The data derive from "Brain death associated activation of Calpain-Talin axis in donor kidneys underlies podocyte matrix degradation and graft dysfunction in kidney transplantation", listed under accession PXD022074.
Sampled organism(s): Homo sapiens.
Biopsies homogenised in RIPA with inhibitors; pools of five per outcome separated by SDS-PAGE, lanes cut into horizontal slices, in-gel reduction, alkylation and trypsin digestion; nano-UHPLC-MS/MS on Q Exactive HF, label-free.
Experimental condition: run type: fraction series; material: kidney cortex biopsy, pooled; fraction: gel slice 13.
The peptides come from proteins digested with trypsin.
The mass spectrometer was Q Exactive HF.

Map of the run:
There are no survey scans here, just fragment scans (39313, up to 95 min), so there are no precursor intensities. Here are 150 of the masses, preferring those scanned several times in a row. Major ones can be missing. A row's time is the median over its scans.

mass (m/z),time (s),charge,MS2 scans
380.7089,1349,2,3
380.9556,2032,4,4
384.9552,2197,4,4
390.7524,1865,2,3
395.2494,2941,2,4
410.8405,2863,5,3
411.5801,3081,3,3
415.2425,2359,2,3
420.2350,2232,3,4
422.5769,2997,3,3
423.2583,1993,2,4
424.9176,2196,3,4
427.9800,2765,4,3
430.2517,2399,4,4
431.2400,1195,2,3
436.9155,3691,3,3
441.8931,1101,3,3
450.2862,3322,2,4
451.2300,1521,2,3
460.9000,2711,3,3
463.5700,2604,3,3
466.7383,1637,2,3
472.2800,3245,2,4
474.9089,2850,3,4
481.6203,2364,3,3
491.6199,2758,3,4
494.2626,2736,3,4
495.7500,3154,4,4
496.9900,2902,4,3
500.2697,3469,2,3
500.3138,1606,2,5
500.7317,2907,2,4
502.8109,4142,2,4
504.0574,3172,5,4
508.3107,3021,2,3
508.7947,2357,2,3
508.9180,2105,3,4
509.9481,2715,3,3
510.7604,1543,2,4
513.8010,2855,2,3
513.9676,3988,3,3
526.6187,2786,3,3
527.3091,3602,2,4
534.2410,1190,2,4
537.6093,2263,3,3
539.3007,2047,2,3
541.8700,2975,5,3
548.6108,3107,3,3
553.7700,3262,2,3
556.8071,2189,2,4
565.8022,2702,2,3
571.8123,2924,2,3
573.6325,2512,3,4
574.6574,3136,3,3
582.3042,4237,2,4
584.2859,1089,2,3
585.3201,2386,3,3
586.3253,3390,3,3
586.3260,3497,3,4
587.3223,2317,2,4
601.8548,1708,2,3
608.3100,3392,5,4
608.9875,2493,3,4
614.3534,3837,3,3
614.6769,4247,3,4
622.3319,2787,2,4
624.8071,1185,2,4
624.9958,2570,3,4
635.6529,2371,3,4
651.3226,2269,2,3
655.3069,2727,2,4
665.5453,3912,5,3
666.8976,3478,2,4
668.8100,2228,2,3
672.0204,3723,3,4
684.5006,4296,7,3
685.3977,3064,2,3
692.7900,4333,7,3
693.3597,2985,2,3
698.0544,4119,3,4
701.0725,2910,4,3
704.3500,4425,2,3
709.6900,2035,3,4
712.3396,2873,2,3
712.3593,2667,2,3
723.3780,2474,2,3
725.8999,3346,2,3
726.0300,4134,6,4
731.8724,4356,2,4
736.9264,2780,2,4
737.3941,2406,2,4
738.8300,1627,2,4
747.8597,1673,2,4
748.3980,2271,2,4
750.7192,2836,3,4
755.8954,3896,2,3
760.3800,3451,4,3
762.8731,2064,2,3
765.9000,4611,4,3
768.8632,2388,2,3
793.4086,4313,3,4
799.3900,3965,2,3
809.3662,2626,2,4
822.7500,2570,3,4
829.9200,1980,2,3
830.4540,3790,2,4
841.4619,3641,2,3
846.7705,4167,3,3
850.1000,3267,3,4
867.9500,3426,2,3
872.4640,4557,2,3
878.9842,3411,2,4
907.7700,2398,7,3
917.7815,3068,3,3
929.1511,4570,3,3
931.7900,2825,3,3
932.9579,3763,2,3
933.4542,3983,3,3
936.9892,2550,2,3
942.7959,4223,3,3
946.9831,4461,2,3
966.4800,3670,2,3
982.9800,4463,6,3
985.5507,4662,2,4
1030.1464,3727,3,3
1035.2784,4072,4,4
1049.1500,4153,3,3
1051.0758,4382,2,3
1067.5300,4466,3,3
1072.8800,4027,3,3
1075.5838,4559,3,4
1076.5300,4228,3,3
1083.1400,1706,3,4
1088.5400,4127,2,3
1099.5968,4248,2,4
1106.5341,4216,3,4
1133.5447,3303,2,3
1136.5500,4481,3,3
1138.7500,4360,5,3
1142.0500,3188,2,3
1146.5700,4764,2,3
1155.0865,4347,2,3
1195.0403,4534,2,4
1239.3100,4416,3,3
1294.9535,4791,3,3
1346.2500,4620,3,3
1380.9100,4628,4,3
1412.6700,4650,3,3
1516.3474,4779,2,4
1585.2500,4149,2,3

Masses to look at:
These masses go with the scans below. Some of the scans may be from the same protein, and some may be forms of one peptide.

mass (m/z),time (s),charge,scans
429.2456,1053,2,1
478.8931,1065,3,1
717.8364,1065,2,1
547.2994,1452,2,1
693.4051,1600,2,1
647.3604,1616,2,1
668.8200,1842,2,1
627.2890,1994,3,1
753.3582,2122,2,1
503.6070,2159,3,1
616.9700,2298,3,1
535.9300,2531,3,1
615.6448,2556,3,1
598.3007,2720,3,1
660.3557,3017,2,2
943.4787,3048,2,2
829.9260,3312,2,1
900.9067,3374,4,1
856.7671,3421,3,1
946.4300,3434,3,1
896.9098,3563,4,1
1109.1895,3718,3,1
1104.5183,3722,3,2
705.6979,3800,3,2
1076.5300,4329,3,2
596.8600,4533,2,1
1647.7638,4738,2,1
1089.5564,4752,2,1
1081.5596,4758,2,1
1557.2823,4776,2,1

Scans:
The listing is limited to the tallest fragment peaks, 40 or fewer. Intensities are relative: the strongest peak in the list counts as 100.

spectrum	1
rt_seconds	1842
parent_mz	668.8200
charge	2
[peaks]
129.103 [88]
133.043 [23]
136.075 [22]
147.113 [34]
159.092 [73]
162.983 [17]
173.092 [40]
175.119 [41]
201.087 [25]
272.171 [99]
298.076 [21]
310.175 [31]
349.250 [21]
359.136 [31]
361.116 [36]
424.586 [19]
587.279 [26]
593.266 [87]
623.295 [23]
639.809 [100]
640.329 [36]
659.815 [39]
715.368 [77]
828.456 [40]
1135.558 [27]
Annotation: y1 (175.119); y2 (272.171); y5 (587.279); y6 (715.368); y7 (828.456); y9 (1135.558); b2 (201.087); b3 (361.116); a2 (173.092); precursor-NH3^2 (659.815); imm(C(cam)) (133.043)
Shortlist:
1. AEC[Carbamidomethyl]FIKEGEPR picked at isotope +1 [99%]

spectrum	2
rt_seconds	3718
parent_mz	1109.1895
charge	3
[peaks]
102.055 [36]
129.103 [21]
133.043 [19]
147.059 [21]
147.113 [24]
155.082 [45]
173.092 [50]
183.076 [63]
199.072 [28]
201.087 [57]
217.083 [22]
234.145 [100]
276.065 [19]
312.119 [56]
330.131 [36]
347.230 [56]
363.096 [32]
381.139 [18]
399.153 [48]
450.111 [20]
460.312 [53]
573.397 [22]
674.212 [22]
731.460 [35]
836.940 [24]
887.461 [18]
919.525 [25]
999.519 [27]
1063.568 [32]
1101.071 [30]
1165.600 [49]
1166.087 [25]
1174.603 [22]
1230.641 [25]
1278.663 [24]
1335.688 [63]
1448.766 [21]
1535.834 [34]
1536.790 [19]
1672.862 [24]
Annotation: y1 (147.113); y2 (234.145); y3 (347.230); y4 (460.312); y5 (573.397); y7 (731.460); y9 (919.525); y11 (1063.568); y14 (1278.663); y15 (1335.688); y16 (1448.766); y17 (1535.834); y18 (1672.862); y18^2 (836.940); y19^2 (887.461); y25^2 (1230.641); b2 (201.087); b3 (330.131); y1-H2O (129.103); y21-NH3^2 (999.519); y23-H2O^2 (1101.071); y24-NH3^2 (1165.600); b2-H2O (183.076); b3-H2O (312.119); b4-H2O (399.153); b6-H2O (674.212); a1 (102.055); a2 (173.092); internal ES-H2O (199.072); internal ES (217.083); internal C[Carbamidomethyl]D (276.065); internal SC[Carbamidomethyl]D (363.096); internal C[Carbamidomethyl]DC[Propionamide] (450.111); imm(C(cam)) (133.043)
Shortlist:
1. EAESC[Carbamidomethyl]DC[Propionamide]LQGFQLTHSLGGGTGSGMGTLLISK [35%]
2. EAESC[Carbamidomethyl]DC[Propionamide]LQGFQLTHSLGGGTGSGMGTLLLSK [35%]
3. something else [30%]
Leucine and isoleucine cannot be told apart here.

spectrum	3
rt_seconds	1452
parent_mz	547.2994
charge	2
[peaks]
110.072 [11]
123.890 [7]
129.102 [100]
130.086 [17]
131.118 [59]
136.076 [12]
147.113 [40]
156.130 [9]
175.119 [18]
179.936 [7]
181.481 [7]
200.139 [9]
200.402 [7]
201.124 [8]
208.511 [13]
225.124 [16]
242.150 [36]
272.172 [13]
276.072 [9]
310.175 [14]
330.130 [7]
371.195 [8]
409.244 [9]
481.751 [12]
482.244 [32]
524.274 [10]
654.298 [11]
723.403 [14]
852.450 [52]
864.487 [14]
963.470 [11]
Annotation: y1 (147.113); y2 (310.175); y3 (409.244); y4 (524.274); y6 (723.403); y7 (852.450); b2 (242.150); b3 (371.195); y1-H2O (129.102); y1-NH3 (130.086); y8-NH3 (963.470); y8-H2O^2 (481.751); y8-NH3^2 (482.244); b2-NH3 (225.124); internal AK (200.139); imm(Y) (136.076)
Shortlist:
1. IQEAKDVYK [99%]

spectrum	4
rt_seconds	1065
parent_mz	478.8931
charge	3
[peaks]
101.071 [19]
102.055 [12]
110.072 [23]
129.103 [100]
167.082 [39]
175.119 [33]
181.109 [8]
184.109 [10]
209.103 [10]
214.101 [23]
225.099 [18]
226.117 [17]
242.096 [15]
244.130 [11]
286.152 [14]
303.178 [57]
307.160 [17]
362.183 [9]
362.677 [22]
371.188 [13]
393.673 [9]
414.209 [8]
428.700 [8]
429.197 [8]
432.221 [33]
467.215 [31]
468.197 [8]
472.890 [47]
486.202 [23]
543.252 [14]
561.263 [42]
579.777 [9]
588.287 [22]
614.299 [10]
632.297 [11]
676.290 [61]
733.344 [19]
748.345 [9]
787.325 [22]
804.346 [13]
Annotation: y1 (175.119); y2 (303.178); y3 (432.221); y4 (561.263); y5 (676.290); y6 (804.346); y9^2 (588.287); y2-NH3 (286.152); y3-H2O (414.209); y4-H2O (543.252); y6-NH3 (787.325); y6-H2O^2 (393.673); y9-NH3^2 (579.777); b2-H2O (242.096); b4-NH3 (486.202); b5-NH3 (614.299); b5-H2O^2 (307.160); b6-H2O^2 (371.188); b7-H2O^2 (428.700); b7-NH3^2 (429.197); a1 (101.071); precursor-H2O^3 (472.890); internal KD (244.130); imm(E) (102.055)
Shortlist:
1. QMKDKQDEEQR [99%]

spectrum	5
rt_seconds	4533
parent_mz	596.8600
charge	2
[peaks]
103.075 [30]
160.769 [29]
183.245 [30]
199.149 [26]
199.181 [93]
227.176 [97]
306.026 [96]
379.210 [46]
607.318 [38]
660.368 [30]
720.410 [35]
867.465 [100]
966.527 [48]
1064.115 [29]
Annotation: y3 (379.210); y5 (607.318); y6 (720.410); y7 (867.465); y8 (966.527); b2 (227.176); a2 (199.181)
Shortlist:
1. LLVFLLDGFR [99%]

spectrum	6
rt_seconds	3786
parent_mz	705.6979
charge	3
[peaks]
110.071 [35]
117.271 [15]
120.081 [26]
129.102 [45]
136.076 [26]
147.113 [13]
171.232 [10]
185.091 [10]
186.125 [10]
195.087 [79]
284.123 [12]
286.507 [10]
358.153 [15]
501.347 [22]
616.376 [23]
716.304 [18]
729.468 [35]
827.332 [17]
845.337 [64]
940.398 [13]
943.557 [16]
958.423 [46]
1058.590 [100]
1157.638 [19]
Annotation: y1 (147.113); y4 (501.347); y5 (616.376); y6 (729.468); y8 (943.557); y9 (1058.590); y10 (1157.638); b2 (195.087); b3 (358.153); b7 (716.304); b8 (845.337); b9 (958.423); y1-H2O (129.102); b8-H2O (827.332); b9-H2O (940.398); imm(H) (110.071); imm(Y) (136.076)
Shortlist:
1. GHYTEGAELVDS[Formyl]VLDVVRK [85%]
2. something else [15%]

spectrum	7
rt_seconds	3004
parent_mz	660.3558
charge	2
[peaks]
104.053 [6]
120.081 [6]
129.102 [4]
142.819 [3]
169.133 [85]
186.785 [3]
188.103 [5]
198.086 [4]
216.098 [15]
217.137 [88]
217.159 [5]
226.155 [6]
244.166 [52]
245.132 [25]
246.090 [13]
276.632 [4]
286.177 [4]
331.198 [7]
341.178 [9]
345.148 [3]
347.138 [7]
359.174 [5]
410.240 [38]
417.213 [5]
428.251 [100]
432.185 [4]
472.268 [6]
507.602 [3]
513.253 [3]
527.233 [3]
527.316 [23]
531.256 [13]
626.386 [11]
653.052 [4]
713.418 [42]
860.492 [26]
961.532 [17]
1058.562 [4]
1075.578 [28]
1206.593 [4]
Annotation: y2 (244.166); y3 (331.198); y4 (428.251); y5 (527.316); y6 (626.386); y7 (713.418); y8 (860.492); y9 (961.532); y10 (1075.578); b2 (245.132); b3 (359.174); y1-H2O (129.102); y2-H2O (226.155); y4-H2O (410.240); y9-H2O^2 (472.268); y10-NH3 (1058.562); a2 (217.137); internal NT-CO (188.103); internal NT-H2O (198.086); internal NT (216.098); internal MN (246.090); internal SVV (286.177); internal MNT (347.138); imm(M) (104.053); imm(F) (120.081)
Shortlist:
1. IMNTFSVVPSPK [99%]

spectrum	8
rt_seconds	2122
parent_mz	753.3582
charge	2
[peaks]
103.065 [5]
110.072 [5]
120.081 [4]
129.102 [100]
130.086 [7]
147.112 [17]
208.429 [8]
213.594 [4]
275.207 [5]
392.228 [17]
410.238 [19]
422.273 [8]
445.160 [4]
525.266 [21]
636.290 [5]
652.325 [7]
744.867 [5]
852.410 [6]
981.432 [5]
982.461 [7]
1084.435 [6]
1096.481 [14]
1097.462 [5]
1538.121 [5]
Annotation: y1 (147.112); y2 (275.207); y3 (422.273); y5 (652.325); y7 (852.410); y9 (1096.481); b4 (410.238); b5 (525.266); b10 (1084.435); y1-H2O (129.102); y1-NH3 (130.086); b4-H2O (392.228); b6-H2O (636.290); imm(F) (120.081)
Shortlist:
1. [Gln->pyro-Glu]-QGKLDEAEDDFKK [99%]

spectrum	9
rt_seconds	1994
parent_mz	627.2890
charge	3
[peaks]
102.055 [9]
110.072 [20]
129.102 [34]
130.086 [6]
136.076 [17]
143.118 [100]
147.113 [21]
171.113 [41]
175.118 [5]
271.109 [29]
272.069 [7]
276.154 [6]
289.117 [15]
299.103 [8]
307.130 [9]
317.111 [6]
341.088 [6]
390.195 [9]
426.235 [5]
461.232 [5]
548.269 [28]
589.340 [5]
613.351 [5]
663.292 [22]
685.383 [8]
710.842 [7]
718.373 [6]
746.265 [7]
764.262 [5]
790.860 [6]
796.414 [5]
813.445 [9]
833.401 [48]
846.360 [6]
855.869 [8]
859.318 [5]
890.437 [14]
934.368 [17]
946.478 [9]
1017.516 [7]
Annotation: y1 (147.113); y2 (276.154); y3 (390.195); y4 (461.232); y5 (548.269); y6 (663.292); y8 (833.401); y9 (946.478); y10 (1017.516); y13^2 (710.842); y14^2 (790.860); b2 (171.113); b8 (934.368); y1-H2O (129.102); y1-NH3 (130.086); y15-H2O^2 (846.360); a2 (143.118); imm(E) (102.055)
Shortlist:
1. AVEC[Carbamidomethyl]C[Carbamidomethyl]DKALGLDSANEK [99%]

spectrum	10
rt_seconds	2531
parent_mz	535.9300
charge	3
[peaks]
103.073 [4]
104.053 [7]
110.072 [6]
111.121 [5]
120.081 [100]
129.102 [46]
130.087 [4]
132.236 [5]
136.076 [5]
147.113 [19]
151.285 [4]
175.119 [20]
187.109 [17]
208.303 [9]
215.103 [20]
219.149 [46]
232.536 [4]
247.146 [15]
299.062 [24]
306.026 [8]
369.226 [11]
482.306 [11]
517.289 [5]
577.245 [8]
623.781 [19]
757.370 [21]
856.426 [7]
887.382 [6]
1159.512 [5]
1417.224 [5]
Annotation: y1 (147.113); y5 (577.245); y7 (887.382); y10 (1159.512); y11^2 (623.781); b2 (247.146); y1-H2O (129.102); y1-NH3 (130.087); a2 (219.149); imm(F) (120.081); imm(Y) (136.076)
Shortlist:
1. FVLSSGKFYGDEEK [90%]

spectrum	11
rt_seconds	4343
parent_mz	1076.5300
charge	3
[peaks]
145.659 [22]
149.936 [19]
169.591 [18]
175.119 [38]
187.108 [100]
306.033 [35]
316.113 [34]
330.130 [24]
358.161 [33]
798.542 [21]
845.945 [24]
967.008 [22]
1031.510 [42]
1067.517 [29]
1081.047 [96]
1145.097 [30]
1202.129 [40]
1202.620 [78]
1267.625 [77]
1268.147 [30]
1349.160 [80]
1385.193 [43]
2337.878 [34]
Annotation: none
Shortlist: unidentified

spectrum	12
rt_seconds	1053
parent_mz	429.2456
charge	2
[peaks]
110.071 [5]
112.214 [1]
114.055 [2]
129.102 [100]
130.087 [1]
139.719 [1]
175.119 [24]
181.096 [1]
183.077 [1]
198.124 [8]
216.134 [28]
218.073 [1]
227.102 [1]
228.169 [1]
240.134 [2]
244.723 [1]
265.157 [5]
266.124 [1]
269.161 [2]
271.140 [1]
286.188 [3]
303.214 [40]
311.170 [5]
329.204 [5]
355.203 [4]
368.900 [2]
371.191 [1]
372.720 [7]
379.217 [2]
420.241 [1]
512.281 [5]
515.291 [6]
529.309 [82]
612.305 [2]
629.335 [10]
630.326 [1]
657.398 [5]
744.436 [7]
Annotation: y1 (175.119); y2 (303.214); y4 (529.309); y4^2 (265.157); y5 (657.398); y5^2 (329.204); y6 (744.436); y6^2 (372.720); b1 (114.055); y2-NH3 (286.188); y4-NH3 (512.281); b2-H2O (183.077); b3-H2O (311.170); precursor-H2O^2 (420.241); internal SK-H2O (198.124); internal SK (216.134); internal PE (227.102)
Shortlist:
1. [Acetyl]-ASKPEKR [99%]

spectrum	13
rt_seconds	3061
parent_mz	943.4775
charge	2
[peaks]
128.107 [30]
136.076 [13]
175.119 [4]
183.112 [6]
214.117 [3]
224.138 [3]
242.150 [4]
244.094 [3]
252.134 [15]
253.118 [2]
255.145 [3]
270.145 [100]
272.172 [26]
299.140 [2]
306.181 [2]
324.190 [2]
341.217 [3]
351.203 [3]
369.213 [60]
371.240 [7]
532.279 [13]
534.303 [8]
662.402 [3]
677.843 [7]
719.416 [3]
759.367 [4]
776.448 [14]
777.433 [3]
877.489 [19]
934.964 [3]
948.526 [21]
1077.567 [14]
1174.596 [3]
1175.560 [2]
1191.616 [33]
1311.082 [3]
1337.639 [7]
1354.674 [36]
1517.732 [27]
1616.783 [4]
Annotation: y1 (175.119); y2 (272.172); y3 (371.240); y4 (534.303); y5 (662.402); y6 (719.416); y7 (776.448); y8 (877.489); y9 (948.526); y10 (1077.567); y11 (1191.616); y12 (1354.674); y12^2 (677.843); y13 (1517.732); y13^2 (759.367); b2 (270.145); b3 (369.213); b4 (532.279); y2-NH3 (255.145); y12-NH3 (1337.639); b2-H2O (252.134); b2-NH3 (253.118); b3-H2O (351.203); a1 (128.107); a2 (242.150); a3 (341.217); precursor-NH3^2 (934.964); internal NV (214.117); internal NE (244.094); imm(Y) (136.076)
Shortlist:
1. [Acetyl]-INVYYNEATGGKYVPR [85%]
2. something else [15%]

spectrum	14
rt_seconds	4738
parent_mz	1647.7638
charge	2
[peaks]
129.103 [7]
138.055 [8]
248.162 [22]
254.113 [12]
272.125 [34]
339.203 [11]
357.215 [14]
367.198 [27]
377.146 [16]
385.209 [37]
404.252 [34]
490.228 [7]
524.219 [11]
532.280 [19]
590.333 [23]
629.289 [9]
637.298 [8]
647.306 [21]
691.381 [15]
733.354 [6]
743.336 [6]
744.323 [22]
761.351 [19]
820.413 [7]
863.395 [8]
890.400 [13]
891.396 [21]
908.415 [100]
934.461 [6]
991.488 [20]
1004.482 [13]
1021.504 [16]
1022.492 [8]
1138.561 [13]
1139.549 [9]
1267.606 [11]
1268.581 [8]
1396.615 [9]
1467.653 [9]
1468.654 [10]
Annotation: y2 (248.162); y4 (404.252); y5 (590.333); y6 (691.381); y7 (820.413); y8 (934.461); y9 (991.488); y10 (1138.561); y11 (1267.606); b3 (272.125); b4 (385.209); b5 (532.280); b6 (647.306); b7 (761.351); b8 (908.415); b9 (1021.504); y1-H2O (129.103); b3-H2O (254.113); b4-H2O (367.198); b6-H2O (629.289); b7-H2O (743.336); b7-NH3 (744.323); b8-H2O (890.400); b8-NH3 (891.396); b9-NH3 (1004.482); a4 (357.215); a7 (733.354); internal FDN (377.146); internal IFDN (490.228); internal FDNF (524.219)
Shortlist:
1. [Delta:H(2)C(2)]-SGTIFDNFLITNDEAYAEEFGNETWGVTK [90%]

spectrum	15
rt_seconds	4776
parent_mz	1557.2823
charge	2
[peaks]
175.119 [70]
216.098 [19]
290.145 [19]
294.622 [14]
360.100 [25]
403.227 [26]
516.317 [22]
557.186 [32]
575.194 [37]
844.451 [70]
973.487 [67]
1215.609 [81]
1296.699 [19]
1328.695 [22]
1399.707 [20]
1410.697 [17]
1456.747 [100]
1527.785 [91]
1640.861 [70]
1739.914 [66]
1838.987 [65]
Annotation: y1 (175.119); y2 (290.145); y3 (403.227); y4 (516.317); y7 (844.451); y8 (973.487); y10 (1215.609); y11 (1328.695); y12 (1399.707); y13 (1456.747); y14 (1527.785); y15 (1640.861); y16 (1739.914); y17 (1838.987); b2 (216.098); b5 (575.194); b5-H2O (557.186); internal DDE (360.100)
Shortlist:
1. SQDDEIGDGTTGVVVLAGALLEEAEQLLDR [90%]

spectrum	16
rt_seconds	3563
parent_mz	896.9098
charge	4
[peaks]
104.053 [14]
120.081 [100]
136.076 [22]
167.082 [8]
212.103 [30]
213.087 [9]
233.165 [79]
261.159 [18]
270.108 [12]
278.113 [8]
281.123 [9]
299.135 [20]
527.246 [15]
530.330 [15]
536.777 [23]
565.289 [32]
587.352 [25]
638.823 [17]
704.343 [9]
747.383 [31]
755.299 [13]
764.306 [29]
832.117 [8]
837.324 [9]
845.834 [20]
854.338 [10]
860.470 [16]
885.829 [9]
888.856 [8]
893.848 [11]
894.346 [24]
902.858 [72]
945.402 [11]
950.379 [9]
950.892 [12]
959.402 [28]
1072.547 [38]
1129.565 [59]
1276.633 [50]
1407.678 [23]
Annotation: y5 (530.330); y6 (587.352); y7 (747.383); y8 (860.470); y10 (1072.547); y10^2 (536.777); y11 (1129.565); y11^2 (565.289); y12 (1276.633); y12^2 (638.823); y13 (1407.678); y13^2 (704.343); b2 (261.159); a2 (233.165); internal PN (212.103); internal PD (213.087); internal GPD (270.108); internal YN (278.113); internal PNS-H2O (281.123); internal PNS (299.135); internal PNSLD (527.246); imm(M) (104.053); imm(F) (120.081); imm(Y) (136.076)
Shortlist:
1. LFPNSLDQTDMHGDSEYNIMFGPDIC[Carbamidomethyl]GPGTKK [90%]

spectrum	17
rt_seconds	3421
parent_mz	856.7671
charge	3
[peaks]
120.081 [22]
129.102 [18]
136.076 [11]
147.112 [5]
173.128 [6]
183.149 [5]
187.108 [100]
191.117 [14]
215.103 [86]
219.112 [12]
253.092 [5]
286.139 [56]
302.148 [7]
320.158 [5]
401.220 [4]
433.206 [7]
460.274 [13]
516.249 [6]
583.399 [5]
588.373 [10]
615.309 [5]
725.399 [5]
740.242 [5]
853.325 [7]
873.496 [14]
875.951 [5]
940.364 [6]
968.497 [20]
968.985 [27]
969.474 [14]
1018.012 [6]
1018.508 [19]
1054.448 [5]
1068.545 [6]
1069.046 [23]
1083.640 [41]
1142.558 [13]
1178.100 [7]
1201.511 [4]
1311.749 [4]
Annotation: y1 (147.112); y4 (460.274); y5 (588.373); y8 (873.496); y10 (1083.640); y12 (1311.749); y18^2 (968.497); y19^2 (1018.012); y20^2 (1068.545); b2 (215.103); b3 (286.139); b4 (433.206); y1-H2O (129.102); b5-H2O (516.249); b6-H2O (615.309); a2 (187.108); internal AF-CO (191.117); internal AF (219.112); internal DH (253.092); internal AFT-H2O (302.148); internal AFT (320.158); imm(F) (120.081)
Shortlist:
1. DVAFTVGEGEDHDIPIGIDKALEK [90%]

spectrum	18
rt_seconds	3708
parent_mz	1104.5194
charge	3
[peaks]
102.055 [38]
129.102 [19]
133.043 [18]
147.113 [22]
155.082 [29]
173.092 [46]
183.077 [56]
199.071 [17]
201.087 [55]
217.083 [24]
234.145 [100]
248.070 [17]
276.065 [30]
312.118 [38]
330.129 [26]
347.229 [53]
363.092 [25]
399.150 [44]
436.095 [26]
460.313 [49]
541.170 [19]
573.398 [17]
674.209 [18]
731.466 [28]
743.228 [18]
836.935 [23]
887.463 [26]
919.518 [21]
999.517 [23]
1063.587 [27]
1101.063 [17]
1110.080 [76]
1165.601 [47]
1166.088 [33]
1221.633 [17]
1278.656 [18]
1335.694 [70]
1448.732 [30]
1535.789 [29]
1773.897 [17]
Annotation: y1 (147.113); y2 (234.145); y3 (347.229); y4 (460.313); y5 (573.398); y7 (731.466); y9 (919.518); y11 (1063.587); y13 (1221.633); y14 (1278.656); y15 (1335.694); y17 (1535.789); y18^2 (836.935); y19 (1773.897); y19^2 (887.463); y23^2 (1110.080); b2 (201.087); b3 (330.129); y1-H2O (129.102); y21-NH3^2 (999.517); y23-H2O^2 (1101.063); y24-NH3^2 (1165.601); b2-H2O (183.077); b3-H2O (312.118); b4-H2O (399.150); b6-H2O (674.209); a1 (102.055); a2 (173.092); internal ES-H2O (199.071); internal ES (217.083); internal SC[Carbamidomethyl] (248.070); internal C[Carbamidomethyl]D (276.065); internal C[Carbamidomethyl]DC[Carbamidomethyl] (436.095); imm(C(cam)) (133.043)
Shortlist:
1. EAESC[Carbamidomethyl]DC[Carbamidomethyl]LQGFQLTHSLGGGTGSGMGTLLISK [50%]
2. EAESC[Carbamidomethyl]DC[Carbamidomethyl]LQGFQLTHSLGGGTGSGMGTLLLSK [50%]
Leucine and isoleucine cannot be told apart here.

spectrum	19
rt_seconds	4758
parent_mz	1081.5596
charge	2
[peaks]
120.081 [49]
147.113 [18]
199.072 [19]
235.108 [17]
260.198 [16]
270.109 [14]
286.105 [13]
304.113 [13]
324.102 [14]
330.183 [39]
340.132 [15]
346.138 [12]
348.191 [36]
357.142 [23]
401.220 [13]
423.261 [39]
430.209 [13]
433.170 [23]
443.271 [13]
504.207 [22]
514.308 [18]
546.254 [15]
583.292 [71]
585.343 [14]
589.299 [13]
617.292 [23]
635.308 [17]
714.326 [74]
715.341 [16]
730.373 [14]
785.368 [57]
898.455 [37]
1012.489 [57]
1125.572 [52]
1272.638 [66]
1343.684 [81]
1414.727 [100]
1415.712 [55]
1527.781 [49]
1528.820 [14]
Annotation: y1 (147.113); y2 (260.198); y3 (423.261); y4 (583.292); y5 (714.326); y6 (785.368); y7 (898.455); y8 (1012.489); y9 (1125.572); y10 (1272.638); y11 (1343.684); y12 (1414.727); b6 (635.308); b3-H2O (270.109); b4-H2O (357.142); b5-H2O (504.207); b6-H2O (617.292); b7-H2O (730.373); internal SF (235.108); internal SES-H2O (286.105); internal SES (304.113); internal C[Carbamidomethyl]Y (324.102); internal SFL-H2O (330.183); internal SFL (348.191); imm(F) (120.081)
Shortlist:
1. ASESFLLAAFLNLAMC[Carbamidomethyl]YLK [99%]

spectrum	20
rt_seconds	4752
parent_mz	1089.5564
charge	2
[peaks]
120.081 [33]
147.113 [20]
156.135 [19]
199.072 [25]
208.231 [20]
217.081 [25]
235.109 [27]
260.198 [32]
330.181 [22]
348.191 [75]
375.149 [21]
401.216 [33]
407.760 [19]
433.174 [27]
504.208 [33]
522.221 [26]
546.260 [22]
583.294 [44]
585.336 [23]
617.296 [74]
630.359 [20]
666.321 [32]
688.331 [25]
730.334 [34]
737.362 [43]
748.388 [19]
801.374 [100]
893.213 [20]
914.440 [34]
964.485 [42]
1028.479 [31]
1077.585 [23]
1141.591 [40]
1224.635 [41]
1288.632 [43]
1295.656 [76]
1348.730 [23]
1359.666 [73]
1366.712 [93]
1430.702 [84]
Compared with scan 19, this peptide measures about 15.99 Da heavier. Recurring here: scan 19's y1, y2 and y4. Moved by the same mass: that scan's y5 to 730.334, y6 to 801.374, y7 to 914.440, y8 to 1028.479, y10 to 1288.632.
Annotation: y1 (147.113); y2 (260.198); y4 (583.294); y5 (730.334); y6 (801.374); y7 (914.440); y8 (1028.479); y9 (1141.591); y10 (1288.632); y11 (1359.666); y12 (1430.702); b4 (375.149); b5 (522.221); b7 (748.388); y6-CH4SO (737.362); y12-CH4SO (1366.712); b5-H2O (504.208); b6-H2O (617.296); internal SE-H2O (199.072); internal SE (217.081); internal SF (235.109); internal SFL-H2O (330.181); internal SFL (348.191); imm(F) (120.081)
Shortlist:
1. ASESFLLAAFLNLAM[Oxidation]C[Carbamidomethyl]YLK [99%]

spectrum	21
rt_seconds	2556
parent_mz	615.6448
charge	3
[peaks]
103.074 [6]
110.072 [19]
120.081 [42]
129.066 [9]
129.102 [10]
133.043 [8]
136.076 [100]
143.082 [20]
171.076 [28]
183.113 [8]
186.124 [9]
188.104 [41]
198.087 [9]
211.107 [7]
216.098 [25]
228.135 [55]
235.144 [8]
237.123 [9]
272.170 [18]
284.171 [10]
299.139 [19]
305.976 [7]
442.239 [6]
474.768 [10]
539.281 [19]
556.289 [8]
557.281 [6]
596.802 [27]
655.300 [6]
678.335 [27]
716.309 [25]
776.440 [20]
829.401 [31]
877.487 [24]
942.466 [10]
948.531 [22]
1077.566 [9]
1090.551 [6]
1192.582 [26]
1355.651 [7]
Compared with scan 13, this peptide measures about 41.03 Da lighter. Shared peaks include scan 13's y2, y7, y8, y9 and y10.
Annotation: y2 (272.170); y3^2 (186.124); y7 (776.440); y8 (877.487); y9 (948.531); y9^2 (474.768); y10 (1077.566); y10^2 (539.281); y11 (1192.582); y11^2 (596.802); y12 (1355.651); y12^2 (678.335); b2 (228.135); b2-NH3 (211.107); internal TGG-H2O (198.087); internal TGG (216.098); imm(Y) (136.076)
Shortlist:
1. INVYYN[Deamidated]EATGGKYVPR [99%]

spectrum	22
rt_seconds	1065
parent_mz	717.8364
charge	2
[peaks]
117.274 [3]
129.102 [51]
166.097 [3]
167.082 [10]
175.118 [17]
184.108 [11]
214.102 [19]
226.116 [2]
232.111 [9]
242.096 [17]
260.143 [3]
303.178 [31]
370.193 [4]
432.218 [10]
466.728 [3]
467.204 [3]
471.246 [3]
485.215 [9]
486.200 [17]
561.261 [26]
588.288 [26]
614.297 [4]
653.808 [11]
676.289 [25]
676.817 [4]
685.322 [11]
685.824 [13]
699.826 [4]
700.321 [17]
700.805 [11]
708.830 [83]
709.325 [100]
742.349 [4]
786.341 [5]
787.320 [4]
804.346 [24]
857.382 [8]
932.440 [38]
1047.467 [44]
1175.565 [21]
The same neutral mass as scan 4, at another charge and at about the same time. The peaks in common include scan 4's y1, y2, y3, y4, y5, y6 and y9^2.
Annotation: y1 (175.118); y2 (303.178); y3 (432.218); y4 (561.261); y5 (676.289); y6 (804.346); y7 (932.440); y7^2 (466.728); y8 (1047.467); y9 (1175.565); y9^2 (588.288); y10^2 (653.808); y6-H2O (786.341); y6-NH3 (787.320); b2-H2O (242.096); b3-H2O (370.193); b4-H2O (485.215); b4-NH3 (486.200); b5-NH3 (614.297); b6-NH3 (742.349); b7-NH3 (857.382); a2 (232.111); precursor-H2O^2 (708.830); precursor-NH3^2 (709.325); internal MK (260.143)
Shortlist:
1. QMKDKQDEEQR [99%]

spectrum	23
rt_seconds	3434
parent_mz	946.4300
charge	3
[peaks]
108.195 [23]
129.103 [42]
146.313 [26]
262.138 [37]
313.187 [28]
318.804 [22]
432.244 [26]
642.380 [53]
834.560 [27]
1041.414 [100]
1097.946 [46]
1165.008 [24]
Annotation: y2 (262.138); y4 (432.244); y6 (642.380); b18^2 (1041.414); b19^2 (1097.946); y1-H2O (129.103)
Shortlist:
1. MFDC[Carbamidomethyl]RDVAFTVGEGEDHDIPIGIDK picked at isotope +1 [60%]
2. something else [40%]

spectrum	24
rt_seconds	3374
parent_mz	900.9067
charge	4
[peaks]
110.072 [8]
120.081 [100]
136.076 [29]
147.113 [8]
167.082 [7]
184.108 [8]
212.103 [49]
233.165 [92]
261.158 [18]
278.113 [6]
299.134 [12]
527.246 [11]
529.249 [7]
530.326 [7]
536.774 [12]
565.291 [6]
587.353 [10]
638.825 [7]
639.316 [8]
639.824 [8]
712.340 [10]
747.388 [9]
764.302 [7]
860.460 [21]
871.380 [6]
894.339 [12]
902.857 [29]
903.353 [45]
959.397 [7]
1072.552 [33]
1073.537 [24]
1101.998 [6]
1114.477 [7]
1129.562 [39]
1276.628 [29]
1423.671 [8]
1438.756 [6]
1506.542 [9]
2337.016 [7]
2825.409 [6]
Compared with scan 16, this peptide measures about 15.99 Da heavier. The peaks in common include scan 16's y7, y8, y10, y10^2, y11, y11^2, y12 and y12^2. Shifted by that mass, divided by the ion's charge: that scan's y13 to 1423.671, y13^2 to 712.340.
Annotation: y1 (147.113); y5 (530.326); y6 (587.353); y7 (747.388); y8 (860.460); y10 (1072.552); y10^2 (536.774); y11 (1129.562); y11^2 (565.291); y12 (1276.628); y12^2 (638.825); y13 (1423.671); y13^2 (712.340); b2 (261.158); a2 (233.165); internal PN-CO (184.108); internal PN (212.103); internal YN (278.113); internal PNS (299.134); internal PNSLD (527.246); imm(H) (110.072); imm(F) (120.081); imm(Y) (136.076)
Shortlist:
1. LFPNSLDQTDMHGDSEYNIM[Oxidation]FGPDIC[Carbamidomethyl]GPGTKK [85%]
2. something else [15%]

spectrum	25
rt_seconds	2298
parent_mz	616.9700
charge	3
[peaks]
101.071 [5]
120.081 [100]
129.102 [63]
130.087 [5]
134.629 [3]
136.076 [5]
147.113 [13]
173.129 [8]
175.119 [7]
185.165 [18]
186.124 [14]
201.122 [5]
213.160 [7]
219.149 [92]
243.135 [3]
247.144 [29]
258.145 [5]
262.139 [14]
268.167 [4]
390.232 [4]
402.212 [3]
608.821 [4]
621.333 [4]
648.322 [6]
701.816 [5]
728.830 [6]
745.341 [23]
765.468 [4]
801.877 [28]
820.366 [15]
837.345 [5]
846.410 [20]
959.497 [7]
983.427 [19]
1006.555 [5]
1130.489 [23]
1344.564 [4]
Compared with scan 10, the neutral mass is about 243.12 Da heavier. Recurring here: scan 10's b2 and y1. Moved by the same mass, divided by the ion's charge: that scan's y5 to 820.366 (y7 here), y7 to 1130.489 (y9 here), y11^2 to 745.341 (y13^2 here).
Annotation: y1 (147.113); y2 (262.139); y3 (390.232); y5 (648.322); y7 (820.366); y8 (983.427); y9 (1130.489); y12^2 (701.816); y13^2 (745.341); y14^2 (801.877); b2 (247.144); y1-H2O (129.102); y1-NH3 (130.087); a2 (219.149); internal LS-CO (173.129); internal VL-CO (185.165); internal GK (186.124); internal LS (201.122); internal VL (213.160); internal EK (258.145); imm(F) (120.081); imm(Y) (136.076)
Shortlist:
1. FVLSSGKFYGDEEKDK [99%]

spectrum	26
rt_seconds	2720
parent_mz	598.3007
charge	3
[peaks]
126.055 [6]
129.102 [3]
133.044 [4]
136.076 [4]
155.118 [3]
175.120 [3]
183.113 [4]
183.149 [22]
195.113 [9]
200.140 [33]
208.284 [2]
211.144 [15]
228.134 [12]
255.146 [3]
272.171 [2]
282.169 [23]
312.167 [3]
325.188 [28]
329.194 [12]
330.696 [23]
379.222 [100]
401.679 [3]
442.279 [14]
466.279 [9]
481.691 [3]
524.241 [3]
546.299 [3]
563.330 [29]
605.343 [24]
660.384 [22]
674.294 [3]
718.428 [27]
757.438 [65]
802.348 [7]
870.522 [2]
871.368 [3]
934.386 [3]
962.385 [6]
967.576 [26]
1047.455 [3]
Annotation: y1 (175.120); y2 (272.171); y3 (329.194); y4 (442.279); y5 (605.343); y6 (718.428); b5 (674.294); b6 (802.348); b6^2 (401.679); b7 (962.385); b7^2 (481.691); y2-NH3 (255.146); y3-NH3 (312.167); a7 (934.386); imm(C(cam)) (133.044); imm(Y) (136.076)
Shortlist:
1. MQREEQC[Carbamidomethyl]ILYLGPR [99%]
Further peaks fit a co-eluting peptide: NLPLPPPPPPR, charge 2, m/z 597.85; its peaks: b2 (228.134); b3 (325.188); y4 (466.279); y5 (563.330); y6 (660.384); y7 (757.438); y8 (870.522); y9 (967.576)

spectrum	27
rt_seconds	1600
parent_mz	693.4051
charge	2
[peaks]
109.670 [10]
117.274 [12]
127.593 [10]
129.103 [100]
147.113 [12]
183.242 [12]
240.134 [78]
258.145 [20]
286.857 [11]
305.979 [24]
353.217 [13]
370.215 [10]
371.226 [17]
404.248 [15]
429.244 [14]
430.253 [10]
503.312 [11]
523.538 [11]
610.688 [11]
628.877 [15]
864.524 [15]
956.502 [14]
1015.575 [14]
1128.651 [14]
Annotation: y1 (147.113); y3 (404.248); y4 (503.312); y9 (1015.575); y10 (1128.651); y11^2 (628.877); b2 (258.145); b3 (371.226); y1-H2O (129.103); b2-H2O (240.134); b3-H2O (353.217)
Shortlist:
1. EKLEQAAIVKEK [99%]

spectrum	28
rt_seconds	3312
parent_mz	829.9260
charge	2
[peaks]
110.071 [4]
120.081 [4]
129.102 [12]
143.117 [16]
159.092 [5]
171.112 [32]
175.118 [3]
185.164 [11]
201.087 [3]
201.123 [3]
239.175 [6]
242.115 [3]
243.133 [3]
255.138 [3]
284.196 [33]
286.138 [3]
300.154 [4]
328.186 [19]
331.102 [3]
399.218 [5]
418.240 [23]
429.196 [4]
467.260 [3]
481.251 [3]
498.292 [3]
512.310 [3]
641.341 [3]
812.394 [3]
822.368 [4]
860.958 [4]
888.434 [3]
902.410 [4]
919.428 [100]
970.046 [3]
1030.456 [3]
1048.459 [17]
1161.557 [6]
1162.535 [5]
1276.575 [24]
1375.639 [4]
Annotation: y1 (175.118); y7 (822.368); y8 (919.428); y9 (1048.459); y10 (1161.557); y11 (1276.575); y12 (1375.639); b2 (171.112); b3 (284.196); b5 (498.292); y8-NH3 (902.410); y9-H2O (1030.456); a2 (143.117); internal LE (243.133); internal LVD (328.186)
Shortlist:
1. AVLVDLEPGTM[Carbamidomethyl]DSVR [30%]
2. AVLVDLEPGTMD[Carbamidomethyl]SVR [15%]
3. something else [55%]
The doubt is over which residue is modified.

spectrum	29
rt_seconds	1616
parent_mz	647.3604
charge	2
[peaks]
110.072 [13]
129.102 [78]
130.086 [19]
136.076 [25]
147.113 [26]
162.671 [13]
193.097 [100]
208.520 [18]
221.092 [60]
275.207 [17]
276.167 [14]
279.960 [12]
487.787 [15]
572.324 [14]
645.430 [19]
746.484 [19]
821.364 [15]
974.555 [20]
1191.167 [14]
Annotation: y1 (147.113); y2 (275.207); y6 (645.430); y7 (746.484); y9 (974.555); y9^2 (487.787); b2 (221.092); y1-H2O (129.102); y1-NH3 (130.086); a2 (193.097); imm(Y) (136.076)
Shortlist:
1. GYVNNTTVAVKK [99%]

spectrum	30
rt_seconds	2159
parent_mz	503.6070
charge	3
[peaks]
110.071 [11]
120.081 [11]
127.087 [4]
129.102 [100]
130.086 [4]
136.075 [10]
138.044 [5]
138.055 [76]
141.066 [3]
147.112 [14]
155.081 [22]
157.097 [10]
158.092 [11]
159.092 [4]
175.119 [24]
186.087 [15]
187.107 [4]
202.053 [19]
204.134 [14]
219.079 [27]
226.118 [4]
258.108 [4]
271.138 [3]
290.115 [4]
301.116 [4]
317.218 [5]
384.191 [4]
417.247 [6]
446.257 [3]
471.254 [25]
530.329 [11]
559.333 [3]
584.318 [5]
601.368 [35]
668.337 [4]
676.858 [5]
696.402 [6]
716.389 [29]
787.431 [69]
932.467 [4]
Annotation: y1 (147.112); y2 (204.134); y3 (317.218); y4 (446.257); y6 (696.402); y10^2 (584.318); y12^2 (676.858); b2 (157.097); b3 (271.138); y1-NH3 (130.086); y2-NH3 (187.107); y12-NH3^2 (668.337); b9-H2O (932.467); a2 (129.102); internal NAD (301.116); imm(H) (110.071)
Shortlist:
1. GVNADVEKHLELGK [99%]

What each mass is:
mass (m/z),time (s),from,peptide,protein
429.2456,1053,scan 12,[Acetyl]-ASKPEKR,FBLIM1
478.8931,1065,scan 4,QMKDKQDEEQR,CALR
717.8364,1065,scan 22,QMKDKQDEEQR,CALR
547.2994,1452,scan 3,IQEAKDVYK,NAMPT
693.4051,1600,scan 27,EKLEQAAIVKEK,FKBP5
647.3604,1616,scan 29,GYVNNTTVAVKK,IRAK4
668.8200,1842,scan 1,AEC[Carbamidomethyl]FIKEGEPR picked at isotope +1,DNAJC3
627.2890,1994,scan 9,AVEC[Carbamidomethyl]C[Carbamidomethyl]DKALGLDSANEK,FKBP5
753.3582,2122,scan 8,[Gln->pyro-Glu]-QGKLDEAEDDFKK,DNAJC3
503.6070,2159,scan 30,GVNADVEKHLELGK,DNAJC3
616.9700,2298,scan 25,FVLSSGKFYGDEEKDK,CALR
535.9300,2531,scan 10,FVLSSGKFYGDEEK,CALR
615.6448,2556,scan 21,INVYYN[Deamidated]EATGGKYVPR,TUBB4B
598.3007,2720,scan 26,MQREEQC[Carbamidomethyl]ILYLGPR,FKBP5
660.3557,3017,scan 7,IMNTFSVVPSPK,TUBB4B (or a close relative)
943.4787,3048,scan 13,[Acetyl]-INVYYNEATGGKYVPR,TUBB4B
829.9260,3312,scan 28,AVLVDLEPGTM[Carbamidomethyl]DSVR (only a guess),"TUBB4B (or a close relative), if the peptide is right"
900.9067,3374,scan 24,LFPNSLDQTDMHGDSEYNIM[Oxidation]FGPDIC[Carbamidomethyl]GPGTKK,CALR
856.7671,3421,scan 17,DVAFTVGEGEDHDIPIGIDKALEK,FKBP5
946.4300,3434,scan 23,MFDC[Carbamidomethyl]RDVAFTVGEGEDHDIPIGIDK picked at isotope +1 (uncertain),"FKBP5, if the peptide is right"
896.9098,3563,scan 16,LFPNSLDQTDMHGDSEYNIMFGPDIC[Carbamidomethyl]GPGTKK,CALR
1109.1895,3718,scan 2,EAESC[Carbamidomethyl]DC[Propionamide]LQGFQLTHSLGGGTGSGMGTLLISK (only a guess),"TUBB4B (or a close relative), if the peptide is right"
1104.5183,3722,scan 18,EAESC[Carbamidomethyl]DC[Carbamidomethyl]LQGFQLTHSLGGGTGSGMGTLLISK (I or L uncertain),TUBB4B (or a close relative)
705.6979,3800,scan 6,GHYTEGAELVDS[Formyl]VLDVVRK,TUBB4B (or a close relative)
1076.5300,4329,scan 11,unknown,-
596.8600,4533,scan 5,LLVFLLDGFR,ENPP6
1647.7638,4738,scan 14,[Delta:H(2)C(2)]-SGTIFDNFLITNDEAYAEEFGNETWGVTK,CALR
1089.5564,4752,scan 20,ASESFLLAAFLNLAM[Oxidation]C[Carbamidomethyl]YLK,FKBP5
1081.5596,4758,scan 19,ASESFLLAAFLNLAMC[Carbamidomethyl]YLK,FKBP5
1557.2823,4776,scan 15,SQDDEIGDGTTGVVVLAGALLEEAEQLLDR,CCT5

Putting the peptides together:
- Scans 1, 8 and 30: 3 peptides of DnaJ homolog subfamily C member 3 (DNAJC3, Q13217). These scans cover residues 32-45, 118-130 and 195-205 of its 504 residues.
- Scans 4, 10, 14, 16, 22, 24 and 25: 5 peptides of Calreticulin (CALR, P27797). These scans cover residues 49-64, 112-143, 323-351 and 356-366 of its 417 residues.
- Scans 6, 7, 13, 18 and 21: 4 peptides of Tubulin beta-4B chain (TUBB4B, P68371). These scans cover residues 47-62, 104-154 and 163-174 of its 445 residues. 3 of the peptides could also come from a close relative. Scans 2 and 28 may belong here too.
- Scans 9, 17, 19, 20, 26 and 27: 5 peptides of Peptidyl-prolyl cis-trans isomerase FKBP5 (FKBP5, Q13451). These scans cover residues 185-222, 263-274, 311-329 and 336-352 of its 457 residues. Scan 23 may belong here too.